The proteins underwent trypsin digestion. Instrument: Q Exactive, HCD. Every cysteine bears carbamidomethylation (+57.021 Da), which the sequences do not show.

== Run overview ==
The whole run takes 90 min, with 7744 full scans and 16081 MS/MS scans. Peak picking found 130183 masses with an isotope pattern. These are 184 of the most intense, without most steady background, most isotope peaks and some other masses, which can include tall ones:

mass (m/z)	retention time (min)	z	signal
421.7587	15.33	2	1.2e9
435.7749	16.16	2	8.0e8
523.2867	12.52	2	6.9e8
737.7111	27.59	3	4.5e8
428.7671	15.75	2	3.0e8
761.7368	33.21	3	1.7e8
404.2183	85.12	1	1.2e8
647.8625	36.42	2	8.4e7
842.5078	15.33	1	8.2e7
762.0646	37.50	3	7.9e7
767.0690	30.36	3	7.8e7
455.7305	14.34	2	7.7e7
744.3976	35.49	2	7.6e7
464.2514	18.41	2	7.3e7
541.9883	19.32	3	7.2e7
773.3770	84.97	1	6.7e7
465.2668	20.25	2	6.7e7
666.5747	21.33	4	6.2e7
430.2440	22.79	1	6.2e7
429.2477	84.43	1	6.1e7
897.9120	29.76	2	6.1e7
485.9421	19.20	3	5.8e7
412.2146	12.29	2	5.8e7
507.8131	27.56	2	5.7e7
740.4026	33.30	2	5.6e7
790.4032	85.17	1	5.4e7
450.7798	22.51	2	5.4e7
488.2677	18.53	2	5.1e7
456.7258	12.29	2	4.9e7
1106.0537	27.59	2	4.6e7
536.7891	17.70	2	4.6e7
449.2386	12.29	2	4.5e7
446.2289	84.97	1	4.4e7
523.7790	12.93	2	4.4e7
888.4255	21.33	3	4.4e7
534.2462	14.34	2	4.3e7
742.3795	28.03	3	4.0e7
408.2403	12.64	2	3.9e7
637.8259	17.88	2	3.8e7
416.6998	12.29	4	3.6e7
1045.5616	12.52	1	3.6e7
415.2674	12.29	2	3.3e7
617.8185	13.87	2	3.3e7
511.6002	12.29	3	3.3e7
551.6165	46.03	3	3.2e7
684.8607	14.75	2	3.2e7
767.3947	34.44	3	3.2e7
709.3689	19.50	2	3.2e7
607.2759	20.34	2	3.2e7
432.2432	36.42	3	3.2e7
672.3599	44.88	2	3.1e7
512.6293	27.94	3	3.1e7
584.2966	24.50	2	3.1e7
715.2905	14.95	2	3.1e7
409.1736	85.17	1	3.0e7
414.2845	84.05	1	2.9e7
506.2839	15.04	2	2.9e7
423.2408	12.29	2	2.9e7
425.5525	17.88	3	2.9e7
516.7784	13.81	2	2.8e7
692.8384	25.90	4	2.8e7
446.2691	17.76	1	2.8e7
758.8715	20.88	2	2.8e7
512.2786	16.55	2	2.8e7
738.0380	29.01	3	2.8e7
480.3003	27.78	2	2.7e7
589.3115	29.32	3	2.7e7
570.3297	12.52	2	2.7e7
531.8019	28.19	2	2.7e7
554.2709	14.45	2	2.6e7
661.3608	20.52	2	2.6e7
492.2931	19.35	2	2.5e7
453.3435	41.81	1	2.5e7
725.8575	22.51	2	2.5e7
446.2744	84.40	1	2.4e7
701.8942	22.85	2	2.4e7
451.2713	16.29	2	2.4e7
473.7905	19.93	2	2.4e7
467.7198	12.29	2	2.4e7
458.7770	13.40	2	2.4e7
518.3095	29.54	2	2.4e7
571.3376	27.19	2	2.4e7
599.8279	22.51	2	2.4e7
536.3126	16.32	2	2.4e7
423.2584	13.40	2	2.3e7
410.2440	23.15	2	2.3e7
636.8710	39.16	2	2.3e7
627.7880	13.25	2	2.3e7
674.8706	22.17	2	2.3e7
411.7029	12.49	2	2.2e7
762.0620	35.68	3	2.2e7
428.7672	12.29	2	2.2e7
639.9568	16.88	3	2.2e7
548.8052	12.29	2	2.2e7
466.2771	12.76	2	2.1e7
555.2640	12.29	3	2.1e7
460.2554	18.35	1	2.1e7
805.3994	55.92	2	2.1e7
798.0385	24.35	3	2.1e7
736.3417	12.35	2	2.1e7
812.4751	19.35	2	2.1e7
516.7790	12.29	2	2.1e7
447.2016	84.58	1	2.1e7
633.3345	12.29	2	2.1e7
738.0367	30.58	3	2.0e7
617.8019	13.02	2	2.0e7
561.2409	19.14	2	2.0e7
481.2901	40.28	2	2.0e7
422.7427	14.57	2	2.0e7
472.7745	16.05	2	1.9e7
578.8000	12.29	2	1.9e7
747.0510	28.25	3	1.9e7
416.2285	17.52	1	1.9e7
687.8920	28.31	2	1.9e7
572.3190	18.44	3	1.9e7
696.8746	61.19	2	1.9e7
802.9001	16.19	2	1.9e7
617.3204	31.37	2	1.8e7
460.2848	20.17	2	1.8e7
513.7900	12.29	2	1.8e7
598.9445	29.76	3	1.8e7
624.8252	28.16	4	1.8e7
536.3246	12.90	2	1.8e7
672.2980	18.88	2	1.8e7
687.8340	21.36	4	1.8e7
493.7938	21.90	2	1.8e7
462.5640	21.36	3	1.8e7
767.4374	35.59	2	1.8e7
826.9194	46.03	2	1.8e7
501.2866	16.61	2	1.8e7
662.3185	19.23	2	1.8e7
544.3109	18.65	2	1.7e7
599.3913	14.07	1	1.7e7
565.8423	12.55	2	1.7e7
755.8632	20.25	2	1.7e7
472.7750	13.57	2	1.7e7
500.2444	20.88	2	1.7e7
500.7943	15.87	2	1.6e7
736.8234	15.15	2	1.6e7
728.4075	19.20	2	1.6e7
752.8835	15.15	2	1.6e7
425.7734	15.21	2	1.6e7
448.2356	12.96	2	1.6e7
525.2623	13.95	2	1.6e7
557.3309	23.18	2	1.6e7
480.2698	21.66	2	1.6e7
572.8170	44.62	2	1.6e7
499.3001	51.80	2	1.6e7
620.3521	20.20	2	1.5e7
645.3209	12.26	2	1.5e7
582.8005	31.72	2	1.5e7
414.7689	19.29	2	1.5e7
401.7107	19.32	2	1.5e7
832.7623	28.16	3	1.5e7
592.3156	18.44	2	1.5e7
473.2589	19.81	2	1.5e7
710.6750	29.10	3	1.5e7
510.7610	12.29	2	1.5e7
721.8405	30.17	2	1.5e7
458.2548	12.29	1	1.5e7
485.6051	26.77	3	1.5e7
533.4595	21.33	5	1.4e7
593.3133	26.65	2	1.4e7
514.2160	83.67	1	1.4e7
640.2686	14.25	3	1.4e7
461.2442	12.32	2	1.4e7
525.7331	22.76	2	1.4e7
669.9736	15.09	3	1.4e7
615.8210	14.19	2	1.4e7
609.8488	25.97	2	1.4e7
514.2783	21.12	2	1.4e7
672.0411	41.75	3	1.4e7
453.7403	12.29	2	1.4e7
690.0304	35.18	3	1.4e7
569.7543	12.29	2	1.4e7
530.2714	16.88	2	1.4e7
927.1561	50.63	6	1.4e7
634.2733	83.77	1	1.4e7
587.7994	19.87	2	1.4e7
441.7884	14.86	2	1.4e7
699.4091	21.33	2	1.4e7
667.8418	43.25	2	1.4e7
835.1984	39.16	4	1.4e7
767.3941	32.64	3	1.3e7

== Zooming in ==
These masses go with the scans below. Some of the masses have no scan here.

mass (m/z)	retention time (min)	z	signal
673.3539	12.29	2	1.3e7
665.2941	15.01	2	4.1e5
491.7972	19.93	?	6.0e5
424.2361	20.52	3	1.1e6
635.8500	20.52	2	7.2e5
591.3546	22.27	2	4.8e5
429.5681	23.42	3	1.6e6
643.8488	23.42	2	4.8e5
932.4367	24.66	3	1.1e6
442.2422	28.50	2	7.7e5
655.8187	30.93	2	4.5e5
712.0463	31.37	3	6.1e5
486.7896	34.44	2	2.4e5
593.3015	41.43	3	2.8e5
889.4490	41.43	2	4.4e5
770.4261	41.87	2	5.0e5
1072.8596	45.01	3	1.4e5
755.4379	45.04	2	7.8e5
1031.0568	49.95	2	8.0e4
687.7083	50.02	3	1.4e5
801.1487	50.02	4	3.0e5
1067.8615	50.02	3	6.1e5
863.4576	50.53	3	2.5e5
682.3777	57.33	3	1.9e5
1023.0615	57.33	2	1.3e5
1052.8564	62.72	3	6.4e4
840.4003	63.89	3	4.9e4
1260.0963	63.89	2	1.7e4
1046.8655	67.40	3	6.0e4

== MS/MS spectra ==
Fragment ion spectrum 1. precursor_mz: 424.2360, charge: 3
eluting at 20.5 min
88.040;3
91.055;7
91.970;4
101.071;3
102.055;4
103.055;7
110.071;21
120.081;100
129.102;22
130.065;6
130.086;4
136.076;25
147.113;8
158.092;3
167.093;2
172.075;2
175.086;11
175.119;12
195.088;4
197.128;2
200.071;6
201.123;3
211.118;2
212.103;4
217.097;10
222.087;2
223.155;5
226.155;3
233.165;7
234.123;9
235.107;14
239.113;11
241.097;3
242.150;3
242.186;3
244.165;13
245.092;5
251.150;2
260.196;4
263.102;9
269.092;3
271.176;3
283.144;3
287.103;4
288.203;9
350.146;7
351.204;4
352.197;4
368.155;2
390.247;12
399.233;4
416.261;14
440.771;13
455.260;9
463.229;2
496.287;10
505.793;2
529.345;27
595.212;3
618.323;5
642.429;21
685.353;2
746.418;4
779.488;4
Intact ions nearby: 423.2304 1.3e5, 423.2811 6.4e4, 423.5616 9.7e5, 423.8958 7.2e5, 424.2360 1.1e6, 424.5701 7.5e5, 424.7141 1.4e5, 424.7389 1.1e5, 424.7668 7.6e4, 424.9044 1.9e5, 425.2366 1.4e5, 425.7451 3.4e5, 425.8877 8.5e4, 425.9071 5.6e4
Peaks accounted for: immonium Q (101.071) | immonium E (102.055) | immonium H (110.071) | immonium F (120.081) | y1-NH3 (158.092) | y1 (175.119) | int. TH-CO (211.118) | int. HI-CO (223.155) | a2 (234.123) | int. TH (239.113) | int. LQ (242.150) | b2-NH3 (245.092) | int. HI (251.150) | y2-NH3 (271.176) | y2 (288.203) | int. ETH-H2O (350.146) | int. THI (352.197) | int. ETH (368.155) | y6++ (390.247) | y3-NH3 (399.233) | y3 (416.261) | y7++ (440.771) | y8-H2O++ (496.287) | y4 (529.345) | y5 (642.429) | y6 (779.488)
Call: NFETHILQIR [0.99]

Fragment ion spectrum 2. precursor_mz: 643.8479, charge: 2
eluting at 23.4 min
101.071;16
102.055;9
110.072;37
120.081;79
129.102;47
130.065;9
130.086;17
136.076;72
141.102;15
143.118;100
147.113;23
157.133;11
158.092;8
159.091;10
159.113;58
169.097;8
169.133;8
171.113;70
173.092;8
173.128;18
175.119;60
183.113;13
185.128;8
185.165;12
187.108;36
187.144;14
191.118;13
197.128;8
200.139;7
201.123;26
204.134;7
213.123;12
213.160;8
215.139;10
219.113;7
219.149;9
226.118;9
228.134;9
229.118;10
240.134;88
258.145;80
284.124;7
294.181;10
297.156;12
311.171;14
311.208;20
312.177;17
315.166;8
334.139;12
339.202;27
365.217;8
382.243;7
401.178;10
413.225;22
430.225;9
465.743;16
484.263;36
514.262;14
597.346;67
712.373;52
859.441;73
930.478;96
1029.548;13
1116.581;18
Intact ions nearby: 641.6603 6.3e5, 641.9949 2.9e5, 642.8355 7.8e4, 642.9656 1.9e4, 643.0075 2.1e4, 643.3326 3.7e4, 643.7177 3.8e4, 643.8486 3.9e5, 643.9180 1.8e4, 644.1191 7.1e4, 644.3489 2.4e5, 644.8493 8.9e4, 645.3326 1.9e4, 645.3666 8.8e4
Peaks accounted for: immonium H (110.072) | immonium F (120.081) | a2 (143.118) | int. LA-CO (157.133) | y1-NH3 (158.092) | int. SV-CO (159.113) | int. SV-H2O (169.097) | b2 (171.113) | int. AT (173.092) | int. LS-CO (173.128) | y1 (175.119) | int. LS-H2O (183.113) | int. LA (185.128) | int. SV (187.108) | int. AF-CO (191.118) | int. LS (201.123) | int. AF (219.113) | int. DL (229.118) | b3-H2O (240.134) | b3 (258.145) | y2 (312.177) | int. AFD (334.139) | b4-H2O (339.202) | y3 (413.225) | y7++ (430.225) | y8++ (465.743) | y4 (484.263) | y5 (597.346) | y6 (712.373) | y7 (859.441) | y8 (930.478) | y9 (1029.548) | y10 (1116.581)
Call: GLSVAFDLATHR [0.99]

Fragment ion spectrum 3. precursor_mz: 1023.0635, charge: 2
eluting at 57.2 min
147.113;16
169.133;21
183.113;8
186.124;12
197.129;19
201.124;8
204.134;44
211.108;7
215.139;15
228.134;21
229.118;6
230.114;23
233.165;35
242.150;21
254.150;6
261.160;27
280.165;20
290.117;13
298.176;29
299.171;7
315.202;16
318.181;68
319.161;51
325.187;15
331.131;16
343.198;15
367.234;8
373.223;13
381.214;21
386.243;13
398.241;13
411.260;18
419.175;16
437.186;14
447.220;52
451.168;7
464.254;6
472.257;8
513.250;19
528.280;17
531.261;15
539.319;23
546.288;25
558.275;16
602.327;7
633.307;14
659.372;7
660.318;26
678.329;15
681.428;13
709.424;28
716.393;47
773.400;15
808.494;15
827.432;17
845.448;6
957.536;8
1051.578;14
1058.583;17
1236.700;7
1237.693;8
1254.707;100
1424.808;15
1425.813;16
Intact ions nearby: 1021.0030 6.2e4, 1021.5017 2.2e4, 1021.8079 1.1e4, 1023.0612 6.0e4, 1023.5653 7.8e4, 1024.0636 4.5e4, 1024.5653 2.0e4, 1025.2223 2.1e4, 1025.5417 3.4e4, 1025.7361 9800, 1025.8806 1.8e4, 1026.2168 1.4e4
Peaks accounted for: y1 (147.113) | y2-H2O (186.124) | y2 (204.134) | int. VGA (228.134) | int. TAG (230.114) | a2 (233.165) | int. AGL (242.150) | b2 (261.160) | int. PVT-H2O (280.165) | int. GMT (290.117) | int. PVT (298.176) | b3 (318.181) | int. TAGL (343.198) | int. GLPV (367.234) | int. LPVT (411.260) | int. FGMT (437.186) | y6-NH3 (528.280) | b7-H2O (660.318) | b7 (678.329) | b8-H2O (773.400) | y9-NH3 (827.432) | y10 (957.536) | y11 (1058.583) | y13-H2O (1236.700) | y13-H2O isotope (1237.693) | y13 (1254.707) | y15 (1424.808) | y15 isotope (1425.813)
Call: IFGMTAGLPVTLEGLVGANGK [0.90]

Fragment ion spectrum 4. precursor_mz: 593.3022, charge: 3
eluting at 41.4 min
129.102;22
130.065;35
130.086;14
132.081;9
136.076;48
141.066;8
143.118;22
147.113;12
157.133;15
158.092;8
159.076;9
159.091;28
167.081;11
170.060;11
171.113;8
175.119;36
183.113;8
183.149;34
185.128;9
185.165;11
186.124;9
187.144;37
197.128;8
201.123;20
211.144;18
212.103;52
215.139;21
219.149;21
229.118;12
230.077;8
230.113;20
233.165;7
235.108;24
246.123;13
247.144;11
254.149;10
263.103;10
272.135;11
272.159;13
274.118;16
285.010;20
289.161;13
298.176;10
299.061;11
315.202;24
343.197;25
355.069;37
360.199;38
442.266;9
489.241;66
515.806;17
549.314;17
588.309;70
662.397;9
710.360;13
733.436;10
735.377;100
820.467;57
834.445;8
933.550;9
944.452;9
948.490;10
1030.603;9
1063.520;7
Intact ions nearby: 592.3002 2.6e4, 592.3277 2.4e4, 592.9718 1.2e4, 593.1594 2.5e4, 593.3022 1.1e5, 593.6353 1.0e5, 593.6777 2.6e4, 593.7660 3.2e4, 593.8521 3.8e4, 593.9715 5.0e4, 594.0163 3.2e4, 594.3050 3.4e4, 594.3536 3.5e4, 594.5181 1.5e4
Peaks accounted for: b2-H2O (141.066) | int. AI-CO (157.133) | y1-NH3 (158.092) | b2 (159.076) | immonium W (159.091) | y1 (175.119) | int. AI (185.128) | int. VE-CO (201.123) | b3-H2O (212.103) | int. VF-CO (219.149) | int. VE (229.118) | int. DN (230.077) | b3 (230.113) | int. SW-CO (246.123) | int. VF (247.144) | int. SAI-H2O (254.149) | y2-NH3 (272.135) | int. SAI (272.159) | int. SW (274.118) | y2 (289.161) | a4 (315.202) | b4 (343.197) | y3 (360.199) | b5 (442.266) | y4 (489.241) | y5 (588.309) | y6 (735.377) | y7 (834.445) | b9 (944.452) | y8 (948.490) | y9 (1063.520)
Call: ASAIVSWDNVFVEANR [0.99]

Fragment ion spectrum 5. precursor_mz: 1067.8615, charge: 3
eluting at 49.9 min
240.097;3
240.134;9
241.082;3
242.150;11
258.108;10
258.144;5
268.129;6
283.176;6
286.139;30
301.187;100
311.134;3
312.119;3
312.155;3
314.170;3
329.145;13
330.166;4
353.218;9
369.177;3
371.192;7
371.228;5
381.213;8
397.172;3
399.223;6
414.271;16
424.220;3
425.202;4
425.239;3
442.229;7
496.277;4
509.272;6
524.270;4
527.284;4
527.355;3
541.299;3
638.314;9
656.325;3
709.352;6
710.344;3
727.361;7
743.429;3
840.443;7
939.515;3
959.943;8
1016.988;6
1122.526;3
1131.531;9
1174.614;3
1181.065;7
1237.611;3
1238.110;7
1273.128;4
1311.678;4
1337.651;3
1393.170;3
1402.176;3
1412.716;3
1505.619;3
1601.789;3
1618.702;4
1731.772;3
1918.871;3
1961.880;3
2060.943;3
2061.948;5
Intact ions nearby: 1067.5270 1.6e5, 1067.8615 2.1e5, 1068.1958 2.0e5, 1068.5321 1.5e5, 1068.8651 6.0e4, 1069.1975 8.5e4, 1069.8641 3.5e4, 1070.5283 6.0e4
Peaks accounted for: int. QE-H2O (240.097) | int. IQ (242.150) | int. QE (258.108) | a3 (258.144) | b3-H2O (268.129) | y3-H2O (283.176) | b3 (286.139) | y3 (301.187) | int. QEA-H2O (311.134) | int. VET-H2O (312.155) | int. EAL (314.170) | int. QEA (329.145) | int. VET (330.166) | int. IQE (371.192) | a4 (371.228) | b4-H2O (381.213) | b4 (399.223) | y4 (414.271) | int. IQEA (442.229) | b5-H2O (509.272) | b5 (527.284) | y5 (527.355) | b6-H2O (638.314) | b6 (656.325) | b7-H2O (709.352) | b7 (727.361) | y7 (743.429) | b8 (840.443) | b9 (939.515) | y19++ (959.943) | y22-H2O++ (1122.526) | y22++ (1131.531) | y12 (1174.614) | y23++ (1181.065) | y24++ (1237.611) | y24++ isotope (1238.110) | y25++ (1273.128) | y13 (1311.678) | y26++ (1337.651) | y27-NH3++ (1393.170) | y14 (1412.716) | y19 (1918.871)
Call: EGVIQEALVETIGCTGMTHSAAMASEILPGK picked at isotope +1 [0.90]; DGIIQEALVETIGCTGMTHSAAMASEILPGK picked at isotope +1 [0.05]

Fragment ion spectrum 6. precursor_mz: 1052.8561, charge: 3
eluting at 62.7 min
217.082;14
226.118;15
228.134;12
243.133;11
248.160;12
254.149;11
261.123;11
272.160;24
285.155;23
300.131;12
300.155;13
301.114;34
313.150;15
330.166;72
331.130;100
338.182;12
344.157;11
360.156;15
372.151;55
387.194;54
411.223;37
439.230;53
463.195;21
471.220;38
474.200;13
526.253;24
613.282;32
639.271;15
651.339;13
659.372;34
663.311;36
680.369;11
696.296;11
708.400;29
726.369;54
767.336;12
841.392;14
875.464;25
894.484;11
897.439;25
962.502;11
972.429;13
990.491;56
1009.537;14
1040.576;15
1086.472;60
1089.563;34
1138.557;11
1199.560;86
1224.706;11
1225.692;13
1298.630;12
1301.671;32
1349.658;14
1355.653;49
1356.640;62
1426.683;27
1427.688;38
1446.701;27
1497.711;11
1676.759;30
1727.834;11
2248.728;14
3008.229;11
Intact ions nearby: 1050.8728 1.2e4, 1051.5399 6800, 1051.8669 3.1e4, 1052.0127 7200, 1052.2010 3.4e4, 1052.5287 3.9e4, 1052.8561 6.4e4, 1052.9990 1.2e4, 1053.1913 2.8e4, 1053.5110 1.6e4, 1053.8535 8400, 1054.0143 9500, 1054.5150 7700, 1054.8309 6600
Peaks accounted for: b2 (261.123) | y2 (338.182) | y3 (439.230) | y6 (708.400) | y7 (894.484) | b9 (1040.576) | y9 (1138.557) | b11 (1224.706) | y12-CH4SO (1349.658) | y11 (1356.640)
Call: YPLPQSLQLALPDFSAGAM(ox)EN(deam)WGLVTYR picked at isotope +2 [0.80]

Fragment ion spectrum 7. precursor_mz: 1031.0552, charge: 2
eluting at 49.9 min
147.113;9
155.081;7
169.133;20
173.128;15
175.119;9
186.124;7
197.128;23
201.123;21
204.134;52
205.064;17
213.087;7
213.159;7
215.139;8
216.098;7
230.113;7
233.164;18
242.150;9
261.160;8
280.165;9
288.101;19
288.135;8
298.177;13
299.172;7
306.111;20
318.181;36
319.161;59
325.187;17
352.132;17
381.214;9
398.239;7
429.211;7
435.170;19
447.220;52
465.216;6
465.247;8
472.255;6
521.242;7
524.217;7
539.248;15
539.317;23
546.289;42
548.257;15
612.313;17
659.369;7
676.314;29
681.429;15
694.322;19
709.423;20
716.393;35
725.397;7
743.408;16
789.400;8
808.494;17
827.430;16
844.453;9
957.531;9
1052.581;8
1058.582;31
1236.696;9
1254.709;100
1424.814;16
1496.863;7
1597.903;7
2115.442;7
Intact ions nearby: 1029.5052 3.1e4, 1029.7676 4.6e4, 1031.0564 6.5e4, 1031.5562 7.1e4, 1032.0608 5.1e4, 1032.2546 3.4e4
Relative to scan 3, this peptide measures about 15.98 Da heavier. Shared peaks include that scan's b2, b3, y1, y2, y10, y11, y13 and y15. Moved by the same mass: that scan's b7 to 694.322.
Peaks accounted for: y1 (147.113) | y2-H2O (186.124) | y2 (204.134) | int. TAG (230.113) | a2 (233.164) | int. AGL (242.150) | b2 (261.160) | int. PVT-H2O (280.165) | int. GM(ox)T-H2O (288.101) | int. PVT (298.177) | int. GM(ox)T (306.111) | b3 (318.181) | int. FGM(ox) (352.132) | y5-NH3 (429.211) | b4 (465.216) | b5-H2O (548.257) | b7-H2O (676.314) | b7 (694.322) | b8-CH4SO (743.408) | b8-H2O (789.400) | y9-NH3 (827.430) | y9 (844.453) | y10 (957.531) | y11 (1058.582) | y13-H2O (1236.696) | y13 (1254.709) | y15 (1424.814)
Call: IFGM(ox)TAGLPVTLEGLVGANGK [0.99]

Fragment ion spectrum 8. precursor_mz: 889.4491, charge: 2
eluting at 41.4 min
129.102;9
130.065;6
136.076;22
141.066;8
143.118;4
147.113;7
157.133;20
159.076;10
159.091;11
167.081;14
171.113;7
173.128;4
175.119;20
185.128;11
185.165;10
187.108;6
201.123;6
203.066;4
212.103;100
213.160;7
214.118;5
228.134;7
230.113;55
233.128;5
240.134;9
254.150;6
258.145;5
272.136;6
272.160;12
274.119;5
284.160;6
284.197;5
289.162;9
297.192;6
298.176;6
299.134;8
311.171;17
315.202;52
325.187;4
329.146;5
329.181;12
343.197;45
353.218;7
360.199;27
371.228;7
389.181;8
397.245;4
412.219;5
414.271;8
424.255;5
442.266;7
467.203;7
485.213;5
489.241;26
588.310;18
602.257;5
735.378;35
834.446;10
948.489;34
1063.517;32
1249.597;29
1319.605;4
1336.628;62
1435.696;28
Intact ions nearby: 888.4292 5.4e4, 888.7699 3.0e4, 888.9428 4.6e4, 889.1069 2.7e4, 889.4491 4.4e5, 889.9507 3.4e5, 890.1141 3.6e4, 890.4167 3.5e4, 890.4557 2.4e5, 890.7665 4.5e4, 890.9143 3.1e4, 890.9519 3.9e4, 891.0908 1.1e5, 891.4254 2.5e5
Same neutral mass as scan 4, at another charge and at about the same time. Shared peaks include scan 4's y2, y3, y4, y5, y6, y7, y8 and y9.
Peaks accounted for: b2-H2O (141.066) | int. AI-CO (157.133) | b2 (159.076) | immonium W (159.091) | y1 (175.119) | int. AI (185.128) | int. IV-CO (185.165) | int. VS (187.108) | b3-H2O (212.103) | int. IV (213.160) | int. NV (214.118) | b3 (230.113) | int. SAI-H2O (254.150) | y2-NH3 (272.136) | int. SAI (272.160) | int. SW (274.119) | int. AIV (284.197) | y2 (289.162) | a4 (315.202) | b4-H2O (325.187) | int. DNV (329.146) | b4 (343.197) | y3 (360.199) | int. SAIV (371.228) | a5 (414.271) | b5-H2O (424.255) | b5 (442.266) | y4 (489.241) | y5 (588.310) | y6 (735.378) | y7 (834.446) | y8 (948.489) | y9 (1063.517) | y10 (1249.597) | y11-NH3 (1319.605) | y11 (1336.628) | y12 (1435.696)
Call: ASAIVSWDNVFVEANR [0.99]

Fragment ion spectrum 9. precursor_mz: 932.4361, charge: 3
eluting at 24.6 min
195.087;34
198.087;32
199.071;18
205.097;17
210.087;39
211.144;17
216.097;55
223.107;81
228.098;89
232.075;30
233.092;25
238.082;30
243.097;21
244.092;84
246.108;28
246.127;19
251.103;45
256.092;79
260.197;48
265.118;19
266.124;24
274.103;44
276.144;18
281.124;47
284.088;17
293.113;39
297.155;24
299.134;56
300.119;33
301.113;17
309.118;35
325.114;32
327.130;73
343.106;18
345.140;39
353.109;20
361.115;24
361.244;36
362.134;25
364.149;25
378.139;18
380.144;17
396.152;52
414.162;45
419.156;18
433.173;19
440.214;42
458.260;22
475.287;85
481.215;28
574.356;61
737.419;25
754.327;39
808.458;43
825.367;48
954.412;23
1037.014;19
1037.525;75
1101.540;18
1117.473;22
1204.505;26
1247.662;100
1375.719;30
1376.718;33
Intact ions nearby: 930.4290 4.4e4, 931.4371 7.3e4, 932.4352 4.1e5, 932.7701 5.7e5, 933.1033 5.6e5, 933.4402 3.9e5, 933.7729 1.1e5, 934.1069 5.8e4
Peaks accounted for: a3 (216.097) | int. GTS-H2O (228.098) | b3 (244.092) | int. GTS (246.108) | int. DGT-H2O (256.092) | y2 (260.197) | int. HGA (266.124) | int. DGT (274.103) | int. GGDA (301.113) | b4-H2O (327.130) | int. EAC-H2O (343.106) | b4 (345.140) | int. EAC (361.115) | y3 (361.244) | int. SYE-H2O (362.134) | int. YEA (364.149) | int. SYE (380.144) | b5-H2O (414.162) | int. PLGGD (440.214) | y4-NH3 (458.260) | y4 (475.287) | y5 (574.356) | y6 (737.419) | y7 (808.458) | y10 (1037.525) | y12 (1247.662) | y14 (1375.719) | y14 isotope (1376.718)
Call: ADGTSYEACINTHGAPLGGDAYVNTIK [0.90]

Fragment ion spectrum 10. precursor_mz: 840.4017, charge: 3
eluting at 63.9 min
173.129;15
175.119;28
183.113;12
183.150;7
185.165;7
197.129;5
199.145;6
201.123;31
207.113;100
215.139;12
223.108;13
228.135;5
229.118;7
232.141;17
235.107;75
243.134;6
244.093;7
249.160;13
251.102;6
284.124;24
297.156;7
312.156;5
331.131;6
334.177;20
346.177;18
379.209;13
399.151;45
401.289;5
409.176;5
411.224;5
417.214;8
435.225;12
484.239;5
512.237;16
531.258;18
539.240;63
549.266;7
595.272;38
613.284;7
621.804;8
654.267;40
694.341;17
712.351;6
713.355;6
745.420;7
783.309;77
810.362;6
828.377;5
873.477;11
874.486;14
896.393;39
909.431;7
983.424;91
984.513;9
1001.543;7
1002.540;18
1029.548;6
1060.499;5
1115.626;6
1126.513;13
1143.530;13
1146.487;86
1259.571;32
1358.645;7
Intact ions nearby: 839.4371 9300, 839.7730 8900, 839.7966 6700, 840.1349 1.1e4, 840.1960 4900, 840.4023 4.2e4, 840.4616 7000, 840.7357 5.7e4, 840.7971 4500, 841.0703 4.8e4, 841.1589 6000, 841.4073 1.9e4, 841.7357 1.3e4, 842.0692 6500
Peaks accounted for: int. VT-CO (173.129) | y1 (175.119) | int. VT-H2O (183.113) | int. LT-H2O (197.129) | int. VT (201.123) | a2 (207.113) | int. LT (215.139) | int. YS-CO (223.108) | int. DL (229.118) | y2 (232.141) | b2 (235.107) | int. IE (243.134) | int. YS (251.102) | int. PAD (284.124) | b3 (334.177) | y3 (379.209) | int. PADD (399.151) | b4-H2O (417.214) | b4 (435.225) | int. PADDL (512.237) | b5-H2O (531.258) | y4 (539.240) | b5 (549.266) | int. PADDLT (613.284) | y5 (654.267) | y6 (783.309) | y7 (896.393) | y8 (983.424) | b10 (1060.499) | b11-H2O (1143.530) | y9 (1146.487) | y10 (1259.571) | y11 (1358.645)
Call: SFVTNPADDLTVLYSIEDCFGR [0.99]

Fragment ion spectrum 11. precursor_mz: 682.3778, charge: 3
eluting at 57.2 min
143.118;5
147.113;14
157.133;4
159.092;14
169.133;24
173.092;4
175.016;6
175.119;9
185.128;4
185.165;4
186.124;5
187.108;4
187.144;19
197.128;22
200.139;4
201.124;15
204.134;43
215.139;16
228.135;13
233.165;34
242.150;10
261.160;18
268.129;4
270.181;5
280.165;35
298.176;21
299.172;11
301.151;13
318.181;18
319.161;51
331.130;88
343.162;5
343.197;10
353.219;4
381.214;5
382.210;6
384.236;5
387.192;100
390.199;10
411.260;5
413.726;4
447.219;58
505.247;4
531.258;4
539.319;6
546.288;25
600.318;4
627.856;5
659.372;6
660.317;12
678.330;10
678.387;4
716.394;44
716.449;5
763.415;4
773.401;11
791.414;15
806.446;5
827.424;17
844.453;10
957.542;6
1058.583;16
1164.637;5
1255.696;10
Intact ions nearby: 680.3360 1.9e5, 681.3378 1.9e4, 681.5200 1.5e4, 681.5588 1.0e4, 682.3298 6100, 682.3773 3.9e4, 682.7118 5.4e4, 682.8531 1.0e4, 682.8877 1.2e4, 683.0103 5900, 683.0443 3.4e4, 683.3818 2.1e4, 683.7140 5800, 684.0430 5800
The same neutral mass as scan 3, at another charge and at about the same time. The peaks in common include scan 3's b2, b3, b7, y1, y2, y10 and y11.
Peaks accounted for: y1 (147.113) | y2-H2O (186.124) | y2-NH3 (187.108) | y2 (204.134) | int. VGA (228.135) | a2 (233.165) | int. AGL (242.150) | b2 (261.160) | int. GLV (270.181) | int. PVT-H2O (280.165) | int. PVT (298.176) | y3-NH3 (301.151) | b3 (318.181) | int. TAGL (343.197) | int. LPVT (411.260) | y9-H2O++ (413.726) | y13++ (627.856) | b7-H2O (660.317) | b7 (678.330) | a8 (763.415) | b8-H2O (773.401) | b8 (791.414) | y9-NH3 (827.424) | y9 (844.453) | y10 (957.542) | y11 (1058.583)
Call: IFGMTAGLPVTLEGLVGANGK [0.90]

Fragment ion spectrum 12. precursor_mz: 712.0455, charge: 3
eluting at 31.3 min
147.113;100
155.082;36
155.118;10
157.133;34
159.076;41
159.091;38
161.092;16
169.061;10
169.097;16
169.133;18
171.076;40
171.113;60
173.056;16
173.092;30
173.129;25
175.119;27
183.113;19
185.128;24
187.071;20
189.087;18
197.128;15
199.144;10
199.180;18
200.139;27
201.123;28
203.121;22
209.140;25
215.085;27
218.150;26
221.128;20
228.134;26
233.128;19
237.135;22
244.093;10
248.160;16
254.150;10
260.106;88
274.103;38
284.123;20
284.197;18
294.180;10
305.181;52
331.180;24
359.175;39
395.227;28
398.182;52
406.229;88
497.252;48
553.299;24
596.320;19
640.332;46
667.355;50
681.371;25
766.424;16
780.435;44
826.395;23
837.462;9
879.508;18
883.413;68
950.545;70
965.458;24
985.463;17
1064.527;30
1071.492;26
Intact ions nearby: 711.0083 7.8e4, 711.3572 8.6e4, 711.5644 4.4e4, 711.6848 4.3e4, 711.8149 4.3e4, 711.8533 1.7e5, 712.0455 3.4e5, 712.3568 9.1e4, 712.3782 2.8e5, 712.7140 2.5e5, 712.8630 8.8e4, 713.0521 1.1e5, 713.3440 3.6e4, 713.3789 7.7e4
Peaks accounted for: y1 (147.113) | b2 (171.113) | y2-H2O (200.139) | y2-NH3 (201.123) | y2 (218.150) | int. GDA (244.093) | int. TGD (274.103) | b3 (284.197) | y3 (305.181) | int. PYH (398.182) | y4 (406.229) | int. PYHV (497.252) | y5 (553.299) | int. PYHVV (596.320) | y6 (640.332) | int. PYHVVA (667.355) | b6 (681.371) | b7 (780.435) | y8 (826.395) | b8 (879.508) | y9 (883.413) | b9 (950.545) | y11 (1071.492)
Call: LGLPYHVVALSTGDASFTSAK [0.99]

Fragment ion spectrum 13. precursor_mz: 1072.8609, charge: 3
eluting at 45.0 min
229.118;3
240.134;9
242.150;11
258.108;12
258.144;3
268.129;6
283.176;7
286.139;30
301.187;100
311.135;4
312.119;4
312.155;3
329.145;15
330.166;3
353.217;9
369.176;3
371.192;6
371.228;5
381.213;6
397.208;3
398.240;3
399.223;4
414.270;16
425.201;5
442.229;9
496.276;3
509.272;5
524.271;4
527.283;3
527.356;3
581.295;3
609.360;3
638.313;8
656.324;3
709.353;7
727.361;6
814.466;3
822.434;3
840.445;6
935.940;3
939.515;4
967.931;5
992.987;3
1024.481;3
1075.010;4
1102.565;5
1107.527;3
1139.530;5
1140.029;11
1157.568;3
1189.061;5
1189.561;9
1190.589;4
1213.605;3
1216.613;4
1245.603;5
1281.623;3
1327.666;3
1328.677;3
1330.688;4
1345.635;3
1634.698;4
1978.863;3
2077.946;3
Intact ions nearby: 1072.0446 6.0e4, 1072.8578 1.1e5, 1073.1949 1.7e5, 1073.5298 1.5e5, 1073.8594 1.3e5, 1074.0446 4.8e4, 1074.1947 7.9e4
Peaks accounted for: int. VE (229.118) | int. IQ (242.150) | int. QE (258.108) | a3 (258.144) | b3-H2O (268.129) | y3-H2O (283.176) | b3 (286.139) | y3 (301.187) | int. QEA-H2O (311.135) | int. VET-H2O (312.155) | int. QEA (329.145) | int. VET (330.166) | int. IQE (371.192) | a4 (371.228) | b4-H2O (381.213) | int. GVIQ (398.240) | b4 (399.223) | y4 (414.270) | int. IQEA (442.229) | b5-H2O (509.272) | b5 (527.283) | y5 (527.356) | b6-H2O (638.313) | b6 (656.324) | b7-H2O (709.353) | b7 (727.361) | y8 (814.466) | b8-H2O (822.434) | b8 (840.445) | b9 (939.515) | y20++ (1024.481) | y21++ (1075.010) | y22-CH4SO++ (1107.527) | y22++ (1139.530) | y22++ isotope (1140.029) | y23++ (1189.061) | y23++ isotope (1189.561) | y24-CH4SO++ (1213.605) | y24++ (1245.603) | y13 (1327.666) | y13 isotope (1328.677)
Call: EGVIQEALVETIGCTGMTHSAAM(ox)ASEILPGK [0.70]; DGIIQEALVETIGCTGMTHSAAM(ox)ASEILPGK [0.25]

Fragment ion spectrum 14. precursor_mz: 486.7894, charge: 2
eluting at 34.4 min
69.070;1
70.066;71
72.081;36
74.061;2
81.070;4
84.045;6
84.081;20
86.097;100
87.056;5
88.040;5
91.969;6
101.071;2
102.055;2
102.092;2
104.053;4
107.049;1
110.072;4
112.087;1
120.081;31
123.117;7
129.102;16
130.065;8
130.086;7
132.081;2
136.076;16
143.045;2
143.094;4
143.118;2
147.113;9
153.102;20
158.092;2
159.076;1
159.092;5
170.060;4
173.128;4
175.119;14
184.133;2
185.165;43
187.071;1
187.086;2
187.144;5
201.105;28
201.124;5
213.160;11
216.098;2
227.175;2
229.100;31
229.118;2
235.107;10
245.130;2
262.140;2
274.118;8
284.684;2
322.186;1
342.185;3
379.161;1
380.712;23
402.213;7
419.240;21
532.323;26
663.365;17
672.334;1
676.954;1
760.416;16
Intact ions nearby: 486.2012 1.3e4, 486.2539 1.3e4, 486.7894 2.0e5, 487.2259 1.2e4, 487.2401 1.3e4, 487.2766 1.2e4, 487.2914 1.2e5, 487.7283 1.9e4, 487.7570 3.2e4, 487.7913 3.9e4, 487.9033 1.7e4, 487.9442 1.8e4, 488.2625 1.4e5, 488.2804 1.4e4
Peaks accounted for: immonium P (70.066) | immonium V (72.081) | immonium L/I (86.097) | immonium M (104.053) | immonium R-NH3 (112.087) | immonium F (120.081) | y1-NH3 (158.092) | y1 (175.119) | a2 (185.165) | int. PM-CO (201.105) | b2 (213.160) | int. PM (229.100) | int. ML (245.130) | y2 (322.186) | int. IPM (342.185) | y6++ (380.712) | y3-NH3 (402.213) | y3 (419.240) | y4 (532.323) | y5 (663.365) | y6 (760.416)
Call: VIPMLPFR [0.99]

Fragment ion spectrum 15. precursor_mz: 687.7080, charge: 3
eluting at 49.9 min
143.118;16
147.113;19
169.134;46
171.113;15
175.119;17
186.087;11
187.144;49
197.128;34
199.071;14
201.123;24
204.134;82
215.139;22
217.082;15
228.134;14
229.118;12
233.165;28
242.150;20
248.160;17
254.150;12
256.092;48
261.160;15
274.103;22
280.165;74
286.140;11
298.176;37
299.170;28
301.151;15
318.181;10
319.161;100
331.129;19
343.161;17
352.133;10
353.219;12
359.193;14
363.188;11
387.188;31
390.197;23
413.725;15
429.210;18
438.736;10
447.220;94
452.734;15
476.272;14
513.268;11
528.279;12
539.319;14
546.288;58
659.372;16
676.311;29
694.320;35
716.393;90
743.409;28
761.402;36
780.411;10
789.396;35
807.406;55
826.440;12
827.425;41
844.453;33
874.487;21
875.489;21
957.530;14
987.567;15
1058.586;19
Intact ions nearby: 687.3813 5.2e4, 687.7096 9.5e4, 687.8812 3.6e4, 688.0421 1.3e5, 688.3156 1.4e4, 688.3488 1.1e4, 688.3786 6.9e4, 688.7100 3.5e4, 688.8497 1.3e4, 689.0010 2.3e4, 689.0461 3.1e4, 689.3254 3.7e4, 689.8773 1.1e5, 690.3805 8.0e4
The same neutral mass as scan 7, in a different charge state and at about the same time. The peaks in common include scan 7's b2, b3, b7, y1, y2, y9, y10 and y11.
Peaks accounted for: y1 (147.113) | y2 (204.134) | int. VGA (228.134) | a2 (233.165) | int. AGL (242.150) | b2 (261.160) | int. PVT-H2O (280.165) | int. PVT (298.176) | y3-NH3 (301.151) | b3 (318.181) | int. FGM(ox) (352.133) | y9-H2O++ (413.725) | y5-NH3 (429.210) | y6-NH3 (528.279) | b7-H2O (676.311) | b7 (694.320) | b8-CH4SO (743.409) | b8-H2O (789.396) | b8 (807.406) | y9-H2O (826.440) | y9-NH3 (827.425) | y9 (844.453) | y10 (957.530) | y11 (1058.586)
Call: IFGM(ox)TAGLPVTLEGLVGANGK [0.90]

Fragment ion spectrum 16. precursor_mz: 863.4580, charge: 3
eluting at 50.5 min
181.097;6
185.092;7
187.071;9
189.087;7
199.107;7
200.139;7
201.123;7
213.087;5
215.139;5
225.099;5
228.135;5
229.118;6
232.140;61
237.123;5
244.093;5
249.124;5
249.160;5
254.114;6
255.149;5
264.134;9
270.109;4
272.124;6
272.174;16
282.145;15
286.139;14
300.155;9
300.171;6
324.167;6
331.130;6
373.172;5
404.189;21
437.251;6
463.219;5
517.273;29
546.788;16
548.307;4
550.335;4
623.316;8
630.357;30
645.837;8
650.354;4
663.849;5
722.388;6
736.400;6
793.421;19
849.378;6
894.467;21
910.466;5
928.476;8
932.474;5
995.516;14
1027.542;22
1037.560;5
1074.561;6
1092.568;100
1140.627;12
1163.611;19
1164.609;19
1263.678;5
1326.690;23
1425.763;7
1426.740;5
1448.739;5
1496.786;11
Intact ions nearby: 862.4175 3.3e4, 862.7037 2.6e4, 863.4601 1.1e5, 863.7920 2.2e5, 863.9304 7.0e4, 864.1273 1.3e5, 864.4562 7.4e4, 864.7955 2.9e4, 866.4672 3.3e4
Peaks accounted for: int. PT-H2O (181.097) | int. GE (187.071) | b2 (189.087) | int. PT (199.107) | int. SL (201.123) | int. SH (225.099) | int. EV (229.118) | y2 (232.140) | b3-H2O (272.124) | int. LGE-H2O (282.145) | int. GEV (286.139) | int. LGE (300.155) | int. SHV (324.167) | b4-H2O (373.172) | y4 (404.189) | int. LSHV (437.251) | int. PTTY (463.219) | y5 (517.273) | y10++ (546.788) | y6 (630.357) | b13++ (663.849) | y7 (793.421) | y8 (894.467) | b9-H2O (910.466) | b9 (928.476) | y9 (995.516) | b10 (1027.542) | y10-H2O (1074.561) | y10 (1092.568) | b11 (1140.627) | y11 (1163.611) | y11 isotope (1164.609) | b13 (1326.690) | b14 (1425.763) | y14 (1448.739) | b15 (1496.786)
Call: TSTTSLLSHVLGEVAPTTYLIGDGR [0.99]

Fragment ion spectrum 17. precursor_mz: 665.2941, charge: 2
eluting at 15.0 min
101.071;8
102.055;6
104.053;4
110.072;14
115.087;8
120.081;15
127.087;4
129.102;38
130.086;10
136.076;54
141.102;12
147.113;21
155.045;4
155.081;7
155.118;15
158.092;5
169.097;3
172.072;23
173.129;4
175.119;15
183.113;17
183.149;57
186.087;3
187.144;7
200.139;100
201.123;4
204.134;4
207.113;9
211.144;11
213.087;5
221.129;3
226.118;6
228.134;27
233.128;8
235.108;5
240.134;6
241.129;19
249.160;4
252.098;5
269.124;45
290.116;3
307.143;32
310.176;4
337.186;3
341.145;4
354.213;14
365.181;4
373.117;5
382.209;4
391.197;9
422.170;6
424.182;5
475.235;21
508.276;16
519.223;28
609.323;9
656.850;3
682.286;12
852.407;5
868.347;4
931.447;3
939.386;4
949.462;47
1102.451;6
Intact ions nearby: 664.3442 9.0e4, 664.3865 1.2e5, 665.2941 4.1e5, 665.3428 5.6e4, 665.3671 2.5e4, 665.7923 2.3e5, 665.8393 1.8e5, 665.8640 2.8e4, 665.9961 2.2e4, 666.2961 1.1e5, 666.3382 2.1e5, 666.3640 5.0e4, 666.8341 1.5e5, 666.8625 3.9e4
Peaks accounted for: y1-H2O (129.102) | y1-NH3 (130.086) | immonium Y (136.076) | y1 (147.113) | a2 (200.139) | b2 (228.134) | y2-NH3 (290.116) | y2 (307.143) | int. PDC (373.117) | b3 (391.197) | y3 (422.170) | y4 (519.223) | y5 (682.286) | y7 (868.347) | y8 (939.386) | y9 (1102.451)
Call: NIYAADYPDCK [0.99]

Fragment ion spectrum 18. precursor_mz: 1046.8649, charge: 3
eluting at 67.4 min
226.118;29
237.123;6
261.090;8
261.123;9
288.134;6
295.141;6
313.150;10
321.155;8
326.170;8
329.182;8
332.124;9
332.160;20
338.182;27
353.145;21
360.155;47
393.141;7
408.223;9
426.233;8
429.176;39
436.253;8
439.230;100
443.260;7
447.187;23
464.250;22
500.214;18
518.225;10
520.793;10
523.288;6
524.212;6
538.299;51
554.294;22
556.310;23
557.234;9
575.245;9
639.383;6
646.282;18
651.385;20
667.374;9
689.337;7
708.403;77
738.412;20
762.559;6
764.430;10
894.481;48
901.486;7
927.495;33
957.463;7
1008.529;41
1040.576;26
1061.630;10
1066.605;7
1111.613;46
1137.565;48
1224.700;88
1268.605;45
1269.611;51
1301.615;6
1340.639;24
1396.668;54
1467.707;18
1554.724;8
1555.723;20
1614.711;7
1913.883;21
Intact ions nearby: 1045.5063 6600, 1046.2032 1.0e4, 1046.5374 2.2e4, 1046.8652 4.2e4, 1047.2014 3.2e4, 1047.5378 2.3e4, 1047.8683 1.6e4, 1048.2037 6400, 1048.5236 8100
Peaks accounted for: int. PQ (226.118) | int. ME (261.090) | b2 (261.123) | int. PQS-H2O (295.141) | int. PQS (313.150) | y2-NH3 (321.155) | int. LPD (326.170) | int. QSL (329.182) | y2 (338.182) | int. PDF (360.155) | int. LPQS (426.233) | int. PLPQ (436.253) | y3 (439.230) | int. PDFS (447.187) | int. PDFSA (518.225) | int. PLPQS (523.288) | y4 (538.299) | int. PQSLQ (554.294) | int. PDFSAG (575.245) | y5 (651.385) | int. PQSLQL (667.374) | y6 (708.403) | y7 (894.481) | b8 (927.495) | y8 (1008.529) | b9 (1040.576) | b10 (1111.613) | y9 (1137.565) | b11 (1224.700) | y10 (1268.605) | y10 isotope (1269.611) | y12 (1396.668) | y13 (1467.707) | y14 (1554.724) | y14 isotope (1555.723) | y17 (1913.883)
Call: YPLPQSLQLALPDFSAGAMENWGLVTYR picked at isotope +1 [0.99]

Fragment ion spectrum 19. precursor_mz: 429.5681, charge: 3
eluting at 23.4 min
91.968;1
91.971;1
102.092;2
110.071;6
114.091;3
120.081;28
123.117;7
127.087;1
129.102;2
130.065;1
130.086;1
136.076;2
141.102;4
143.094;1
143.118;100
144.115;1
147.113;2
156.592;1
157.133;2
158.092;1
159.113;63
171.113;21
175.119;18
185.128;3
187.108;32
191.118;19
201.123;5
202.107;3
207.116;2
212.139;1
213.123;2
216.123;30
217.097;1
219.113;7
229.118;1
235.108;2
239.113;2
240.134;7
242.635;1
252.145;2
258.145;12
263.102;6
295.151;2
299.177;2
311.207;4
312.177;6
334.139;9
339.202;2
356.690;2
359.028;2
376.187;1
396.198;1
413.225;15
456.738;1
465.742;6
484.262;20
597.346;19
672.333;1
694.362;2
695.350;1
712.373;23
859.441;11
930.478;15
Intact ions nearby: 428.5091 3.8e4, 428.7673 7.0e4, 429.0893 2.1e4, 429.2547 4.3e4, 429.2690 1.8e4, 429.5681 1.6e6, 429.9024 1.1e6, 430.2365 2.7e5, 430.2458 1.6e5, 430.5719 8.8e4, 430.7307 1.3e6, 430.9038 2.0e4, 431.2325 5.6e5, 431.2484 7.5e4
The same neutral mass as scan 2, in a different charge state and at about the same time. The peaks in common include that scan's y2, y3, y4, y5, y6, y7, y8 and y8++.
Peaks accounted for: immonium H (110.071) | immonium F (120.081) | a2 (143.118) | y2++ (156.592) | int. LA-CO (157.133) | y1-NH3 (158.092) | int. SV-CO (159.113) | b2 (171.113) | y1 (175.119) | int. LA (185.128) | int. SV (187.108) | int. AF-CO (191.118) | int. LS (201.123) | y3++ (207.116) | int. AF (219.113) | int. DL (229.118) | int. FD-CO (235.108) | int. TH (239.113) | b3-H2O (240.134) | y4++ (242.635) | b3 (258.145) | int. FD (263.102) | y2-NH3 (295.151) | y5++ (299.177) | y2 (312.177) | int. AFD (334.139) | b4-H2O (339.202) | y6++ (356.690) | int. FDL (376.187) | y3-NH3 (396.198) | y3 (413.225) | y8-H2O++ (456.738) | y8++ (465.742) | y4 (484.262) | y5 (597.346) | b7-H2O (672.333) | y6-H2O (694.362) | y6-NH3 (695.350) | y6 (712.373) | y7 (859.441) | y8 (930.478)
Call: GLSVAFDLATHR [0.99]

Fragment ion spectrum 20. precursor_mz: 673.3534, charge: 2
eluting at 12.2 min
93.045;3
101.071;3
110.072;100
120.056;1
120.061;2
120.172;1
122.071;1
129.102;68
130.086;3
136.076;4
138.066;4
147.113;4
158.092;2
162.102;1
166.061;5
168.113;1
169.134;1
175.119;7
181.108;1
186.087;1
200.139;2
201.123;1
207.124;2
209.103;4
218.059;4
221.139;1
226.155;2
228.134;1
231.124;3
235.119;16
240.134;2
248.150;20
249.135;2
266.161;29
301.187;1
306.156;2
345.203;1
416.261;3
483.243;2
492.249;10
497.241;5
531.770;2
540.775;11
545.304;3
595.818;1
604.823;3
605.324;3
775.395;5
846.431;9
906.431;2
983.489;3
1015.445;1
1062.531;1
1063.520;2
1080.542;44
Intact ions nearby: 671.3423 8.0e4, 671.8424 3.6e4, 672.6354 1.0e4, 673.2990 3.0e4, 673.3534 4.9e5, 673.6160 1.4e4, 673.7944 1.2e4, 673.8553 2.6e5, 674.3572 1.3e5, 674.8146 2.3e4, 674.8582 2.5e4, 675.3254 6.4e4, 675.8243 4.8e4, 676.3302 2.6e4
Peaks accounted for: immonium Q (101.071) | immonium H (110.072) | y1-NH3 (158.092) | y1 (175.119) | int. HA-CO (181.108) | int. PH-CO (207.124) | int. HA (209.103) | int. KP (226.155) | int. PH (235.119) | b2-H2O (248.150) | b2-NH3 (249.135) | b2 (266.161) | int. PHA (306.156) | b3-H2O (345.203) | y3 (416.261) | b4-NH3 (483.243) | y8++ (492.249) | y9-H2O++ (531.770) | y9++ (540.775) | y4 (545.304) | y10-H2O++ (595.818) | y10++ (604.823) | y10++ isotope (605.324) | y6 (775.395) | y7 (846.431) | y8 (983.489) | y9-H2O (1062.531) | y9-NH3 (1063.520) | y9 (1080.542)
Call: HKPHATEEQLR [0.99]

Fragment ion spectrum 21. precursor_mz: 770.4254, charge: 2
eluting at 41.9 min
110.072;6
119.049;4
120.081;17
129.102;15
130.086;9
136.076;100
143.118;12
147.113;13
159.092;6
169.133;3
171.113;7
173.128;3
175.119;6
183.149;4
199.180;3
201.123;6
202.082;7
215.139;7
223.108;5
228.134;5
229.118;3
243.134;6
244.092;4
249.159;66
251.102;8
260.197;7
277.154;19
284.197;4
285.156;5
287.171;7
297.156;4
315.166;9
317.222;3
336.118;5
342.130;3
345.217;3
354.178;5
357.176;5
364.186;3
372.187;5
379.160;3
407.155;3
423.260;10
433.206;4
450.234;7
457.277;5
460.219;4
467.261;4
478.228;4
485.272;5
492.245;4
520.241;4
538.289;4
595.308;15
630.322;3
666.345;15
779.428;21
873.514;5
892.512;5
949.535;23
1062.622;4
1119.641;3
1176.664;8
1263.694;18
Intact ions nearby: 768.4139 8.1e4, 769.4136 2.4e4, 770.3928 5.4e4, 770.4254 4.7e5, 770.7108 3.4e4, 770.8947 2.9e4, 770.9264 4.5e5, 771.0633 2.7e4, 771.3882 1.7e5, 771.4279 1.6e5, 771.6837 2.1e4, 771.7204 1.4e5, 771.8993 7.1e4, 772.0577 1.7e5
Peaks accounted for: none made
Call: not identified

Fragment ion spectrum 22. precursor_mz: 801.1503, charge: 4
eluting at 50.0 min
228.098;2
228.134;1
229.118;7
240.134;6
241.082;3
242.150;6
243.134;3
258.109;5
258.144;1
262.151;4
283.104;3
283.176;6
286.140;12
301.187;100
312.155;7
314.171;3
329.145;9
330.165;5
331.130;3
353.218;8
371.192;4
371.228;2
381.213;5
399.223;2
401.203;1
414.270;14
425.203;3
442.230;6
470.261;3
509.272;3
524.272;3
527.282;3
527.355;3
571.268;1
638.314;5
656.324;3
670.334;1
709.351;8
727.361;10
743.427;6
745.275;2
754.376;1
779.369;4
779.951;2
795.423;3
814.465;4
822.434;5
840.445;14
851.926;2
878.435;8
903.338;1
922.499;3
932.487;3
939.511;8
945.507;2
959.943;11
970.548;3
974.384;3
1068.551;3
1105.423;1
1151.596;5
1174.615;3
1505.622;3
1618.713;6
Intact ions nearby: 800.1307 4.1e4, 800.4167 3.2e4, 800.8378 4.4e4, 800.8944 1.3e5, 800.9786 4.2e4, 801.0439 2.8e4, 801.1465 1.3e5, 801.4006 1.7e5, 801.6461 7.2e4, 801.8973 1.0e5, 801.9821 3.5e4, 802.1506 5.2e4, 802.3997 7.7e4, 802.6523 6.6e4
Peaks accounted for: int. VE (229.118) | int. IQ (242.150) | int. EI (243.134) | int. QE (258.109) | a3 (258.144) | y3-H2O (283.176) | b3 (286.140) | y3 (301.187) | int. VET-H2O (312.155) | int. EAL (314.171) | int. QEA (329.145) | int. VET (330.165) | int. IQE (371.192) | a4 (371.228) | b4-H2O (381.213) | b4 (399.223) | int. ETIG (401.203) | y4 (414.270) | int. IQEA (442.230) | int. VIQE (470.261) | b5-H2O (509.272) | b5 (527.282) | y5 (527.355) | b6-H2O (638.314) | b6 (656.324) | b7-H2O (709.351) | b7 (727.361) | y7 (743.427) | y29++++ (754.376) | y8 (814.465) | b8-H2O (822.434) | b8 (840.445) | b9 (939.511) | y9 (945.507) | y19++ (959.943) | b10 (1068.551) | b11-H2O (1151.596) | y12 (1174.615)
Call: EGVIQEALVETIGCTGMTHSAAMASEILPGK picked at isotope +1 [0.75]; DGIIQEALVETIGCTGMTHSAAMASEILPGK picked at isotope +1 [0.25]

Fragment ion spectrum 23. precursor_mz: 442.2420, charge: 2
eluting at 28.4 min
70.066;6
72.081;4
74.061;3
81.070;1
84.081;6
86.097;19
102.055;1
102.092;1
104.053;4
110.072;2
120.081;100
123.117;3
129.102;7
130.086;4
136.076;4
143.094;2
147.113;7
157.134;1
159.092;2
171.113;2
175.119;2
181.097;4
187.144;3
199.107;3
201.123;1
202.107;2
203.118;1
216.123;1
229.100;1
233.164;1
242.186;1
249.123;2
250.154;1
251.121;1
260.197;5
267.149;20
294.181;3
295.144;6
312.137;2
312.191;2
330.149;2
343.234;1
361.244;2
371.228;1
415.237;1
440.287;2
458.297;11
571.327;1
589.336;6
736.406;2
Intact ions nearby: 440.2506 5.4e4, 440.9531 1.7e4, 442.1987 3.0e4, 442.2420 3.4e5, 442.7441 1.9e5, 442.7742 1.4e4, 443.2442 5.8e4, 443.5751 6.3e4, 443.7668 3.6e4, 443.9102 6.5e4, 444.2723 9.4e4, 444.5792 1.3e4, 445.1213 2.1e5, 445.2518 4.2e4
Peaks accounted for: immonium P (70.066) | immonium T (74.061) | immonium K-NH3 (84.081) | immonium L/I (86.097) | immonium M (104.053) | immonium F (120.081) | y1-H2O (129.102) | y1-NH3 (130.086) | y1 (147.113) | int. PT-CO (171.113) | int. PT-H2O (181.097) | int. PT (199.107) | int. MP (229.100) | y2-H2O (242.186) | y2 (260.197) | a2 (267.149) | int. PTL-H2O (294.181) | b2 (295.144) | int. MPT-H2O (312.137) | int. PTL (312.191) | int. MPT (330.149) | y3-H2O (343.234) | y3 (361.244) | y4-H2O (440.287) | y4 (458.297) | y5-H2O (571.327) | y5 (589.336) | y6 (736.406)
Call: FFMPTLK [0.99]

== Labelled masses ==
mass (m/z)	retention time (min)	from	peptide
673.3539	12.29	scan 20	HKPHATEEQLR
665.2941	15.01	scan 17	NIYAADYPDCK
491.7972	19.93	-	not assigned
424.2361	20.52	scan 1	NFETHILQIR
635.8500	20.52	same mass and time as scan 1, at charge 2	NFETHILQIR
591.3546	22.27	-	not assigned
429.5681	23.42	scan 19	GLSVAFDLATHR
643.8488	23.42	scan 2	GLSVAFDLATHR
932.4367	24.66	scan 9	ADGTSYEACINTHGAPLGGDAYVNTIK
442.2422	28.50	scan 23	FFMPTLK
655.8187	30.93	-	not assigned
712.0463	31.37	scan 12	LGLPYHVVALSTGDASFTSAK
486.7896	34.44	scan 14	VIPMLPFR
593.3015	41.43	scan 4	ASAIVSWDNVFVEANR
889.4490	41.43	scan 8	ASAIVSWDNVFVEANR
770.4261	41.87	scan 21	not assigned
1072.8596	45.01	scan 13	EGVIQEALVETIGCTGMTHSAAM(ox)ASEILPGK (uncertain)
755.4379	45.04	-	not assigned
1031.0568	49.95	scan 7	IFGM(ox)TAGLPVTLEGLVGANGK
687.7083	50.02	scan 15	IFGM(ox)TAGLPVTLEGLVGANGK
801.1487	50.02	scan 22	EGVIQEALVETIGCTGMTHSAAMASEILPGK picked at isotope +1 (uncertain)
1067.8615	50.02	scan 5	EGVIQEALVETIGCTGMTHSAAMASEILPGK picked at isotope +1
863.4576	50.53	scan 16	TSTTSLLSHVLGEVAPTTYLIGDGR
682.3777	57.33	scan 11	IFGMTAGLPVTLEGLVGANGK
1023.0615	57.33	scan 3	IFGMTAGLPVTLEGLVGANGK
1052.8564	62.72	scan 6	YPLPQSLQLALPDFSAGAM(ox)EN(deam)WGLVTYR picked at isotope +2 (uncertain)
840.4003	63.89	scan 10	SFVTNPADDLTVLYSIEDCFGR
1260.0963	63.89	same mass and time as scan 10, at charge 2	SFVTNPADDLTVLYSIEDCFGR
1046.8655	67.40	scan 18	YPLPQSLQLALPDFSAGAMENWGLVTYR picked at isotope +1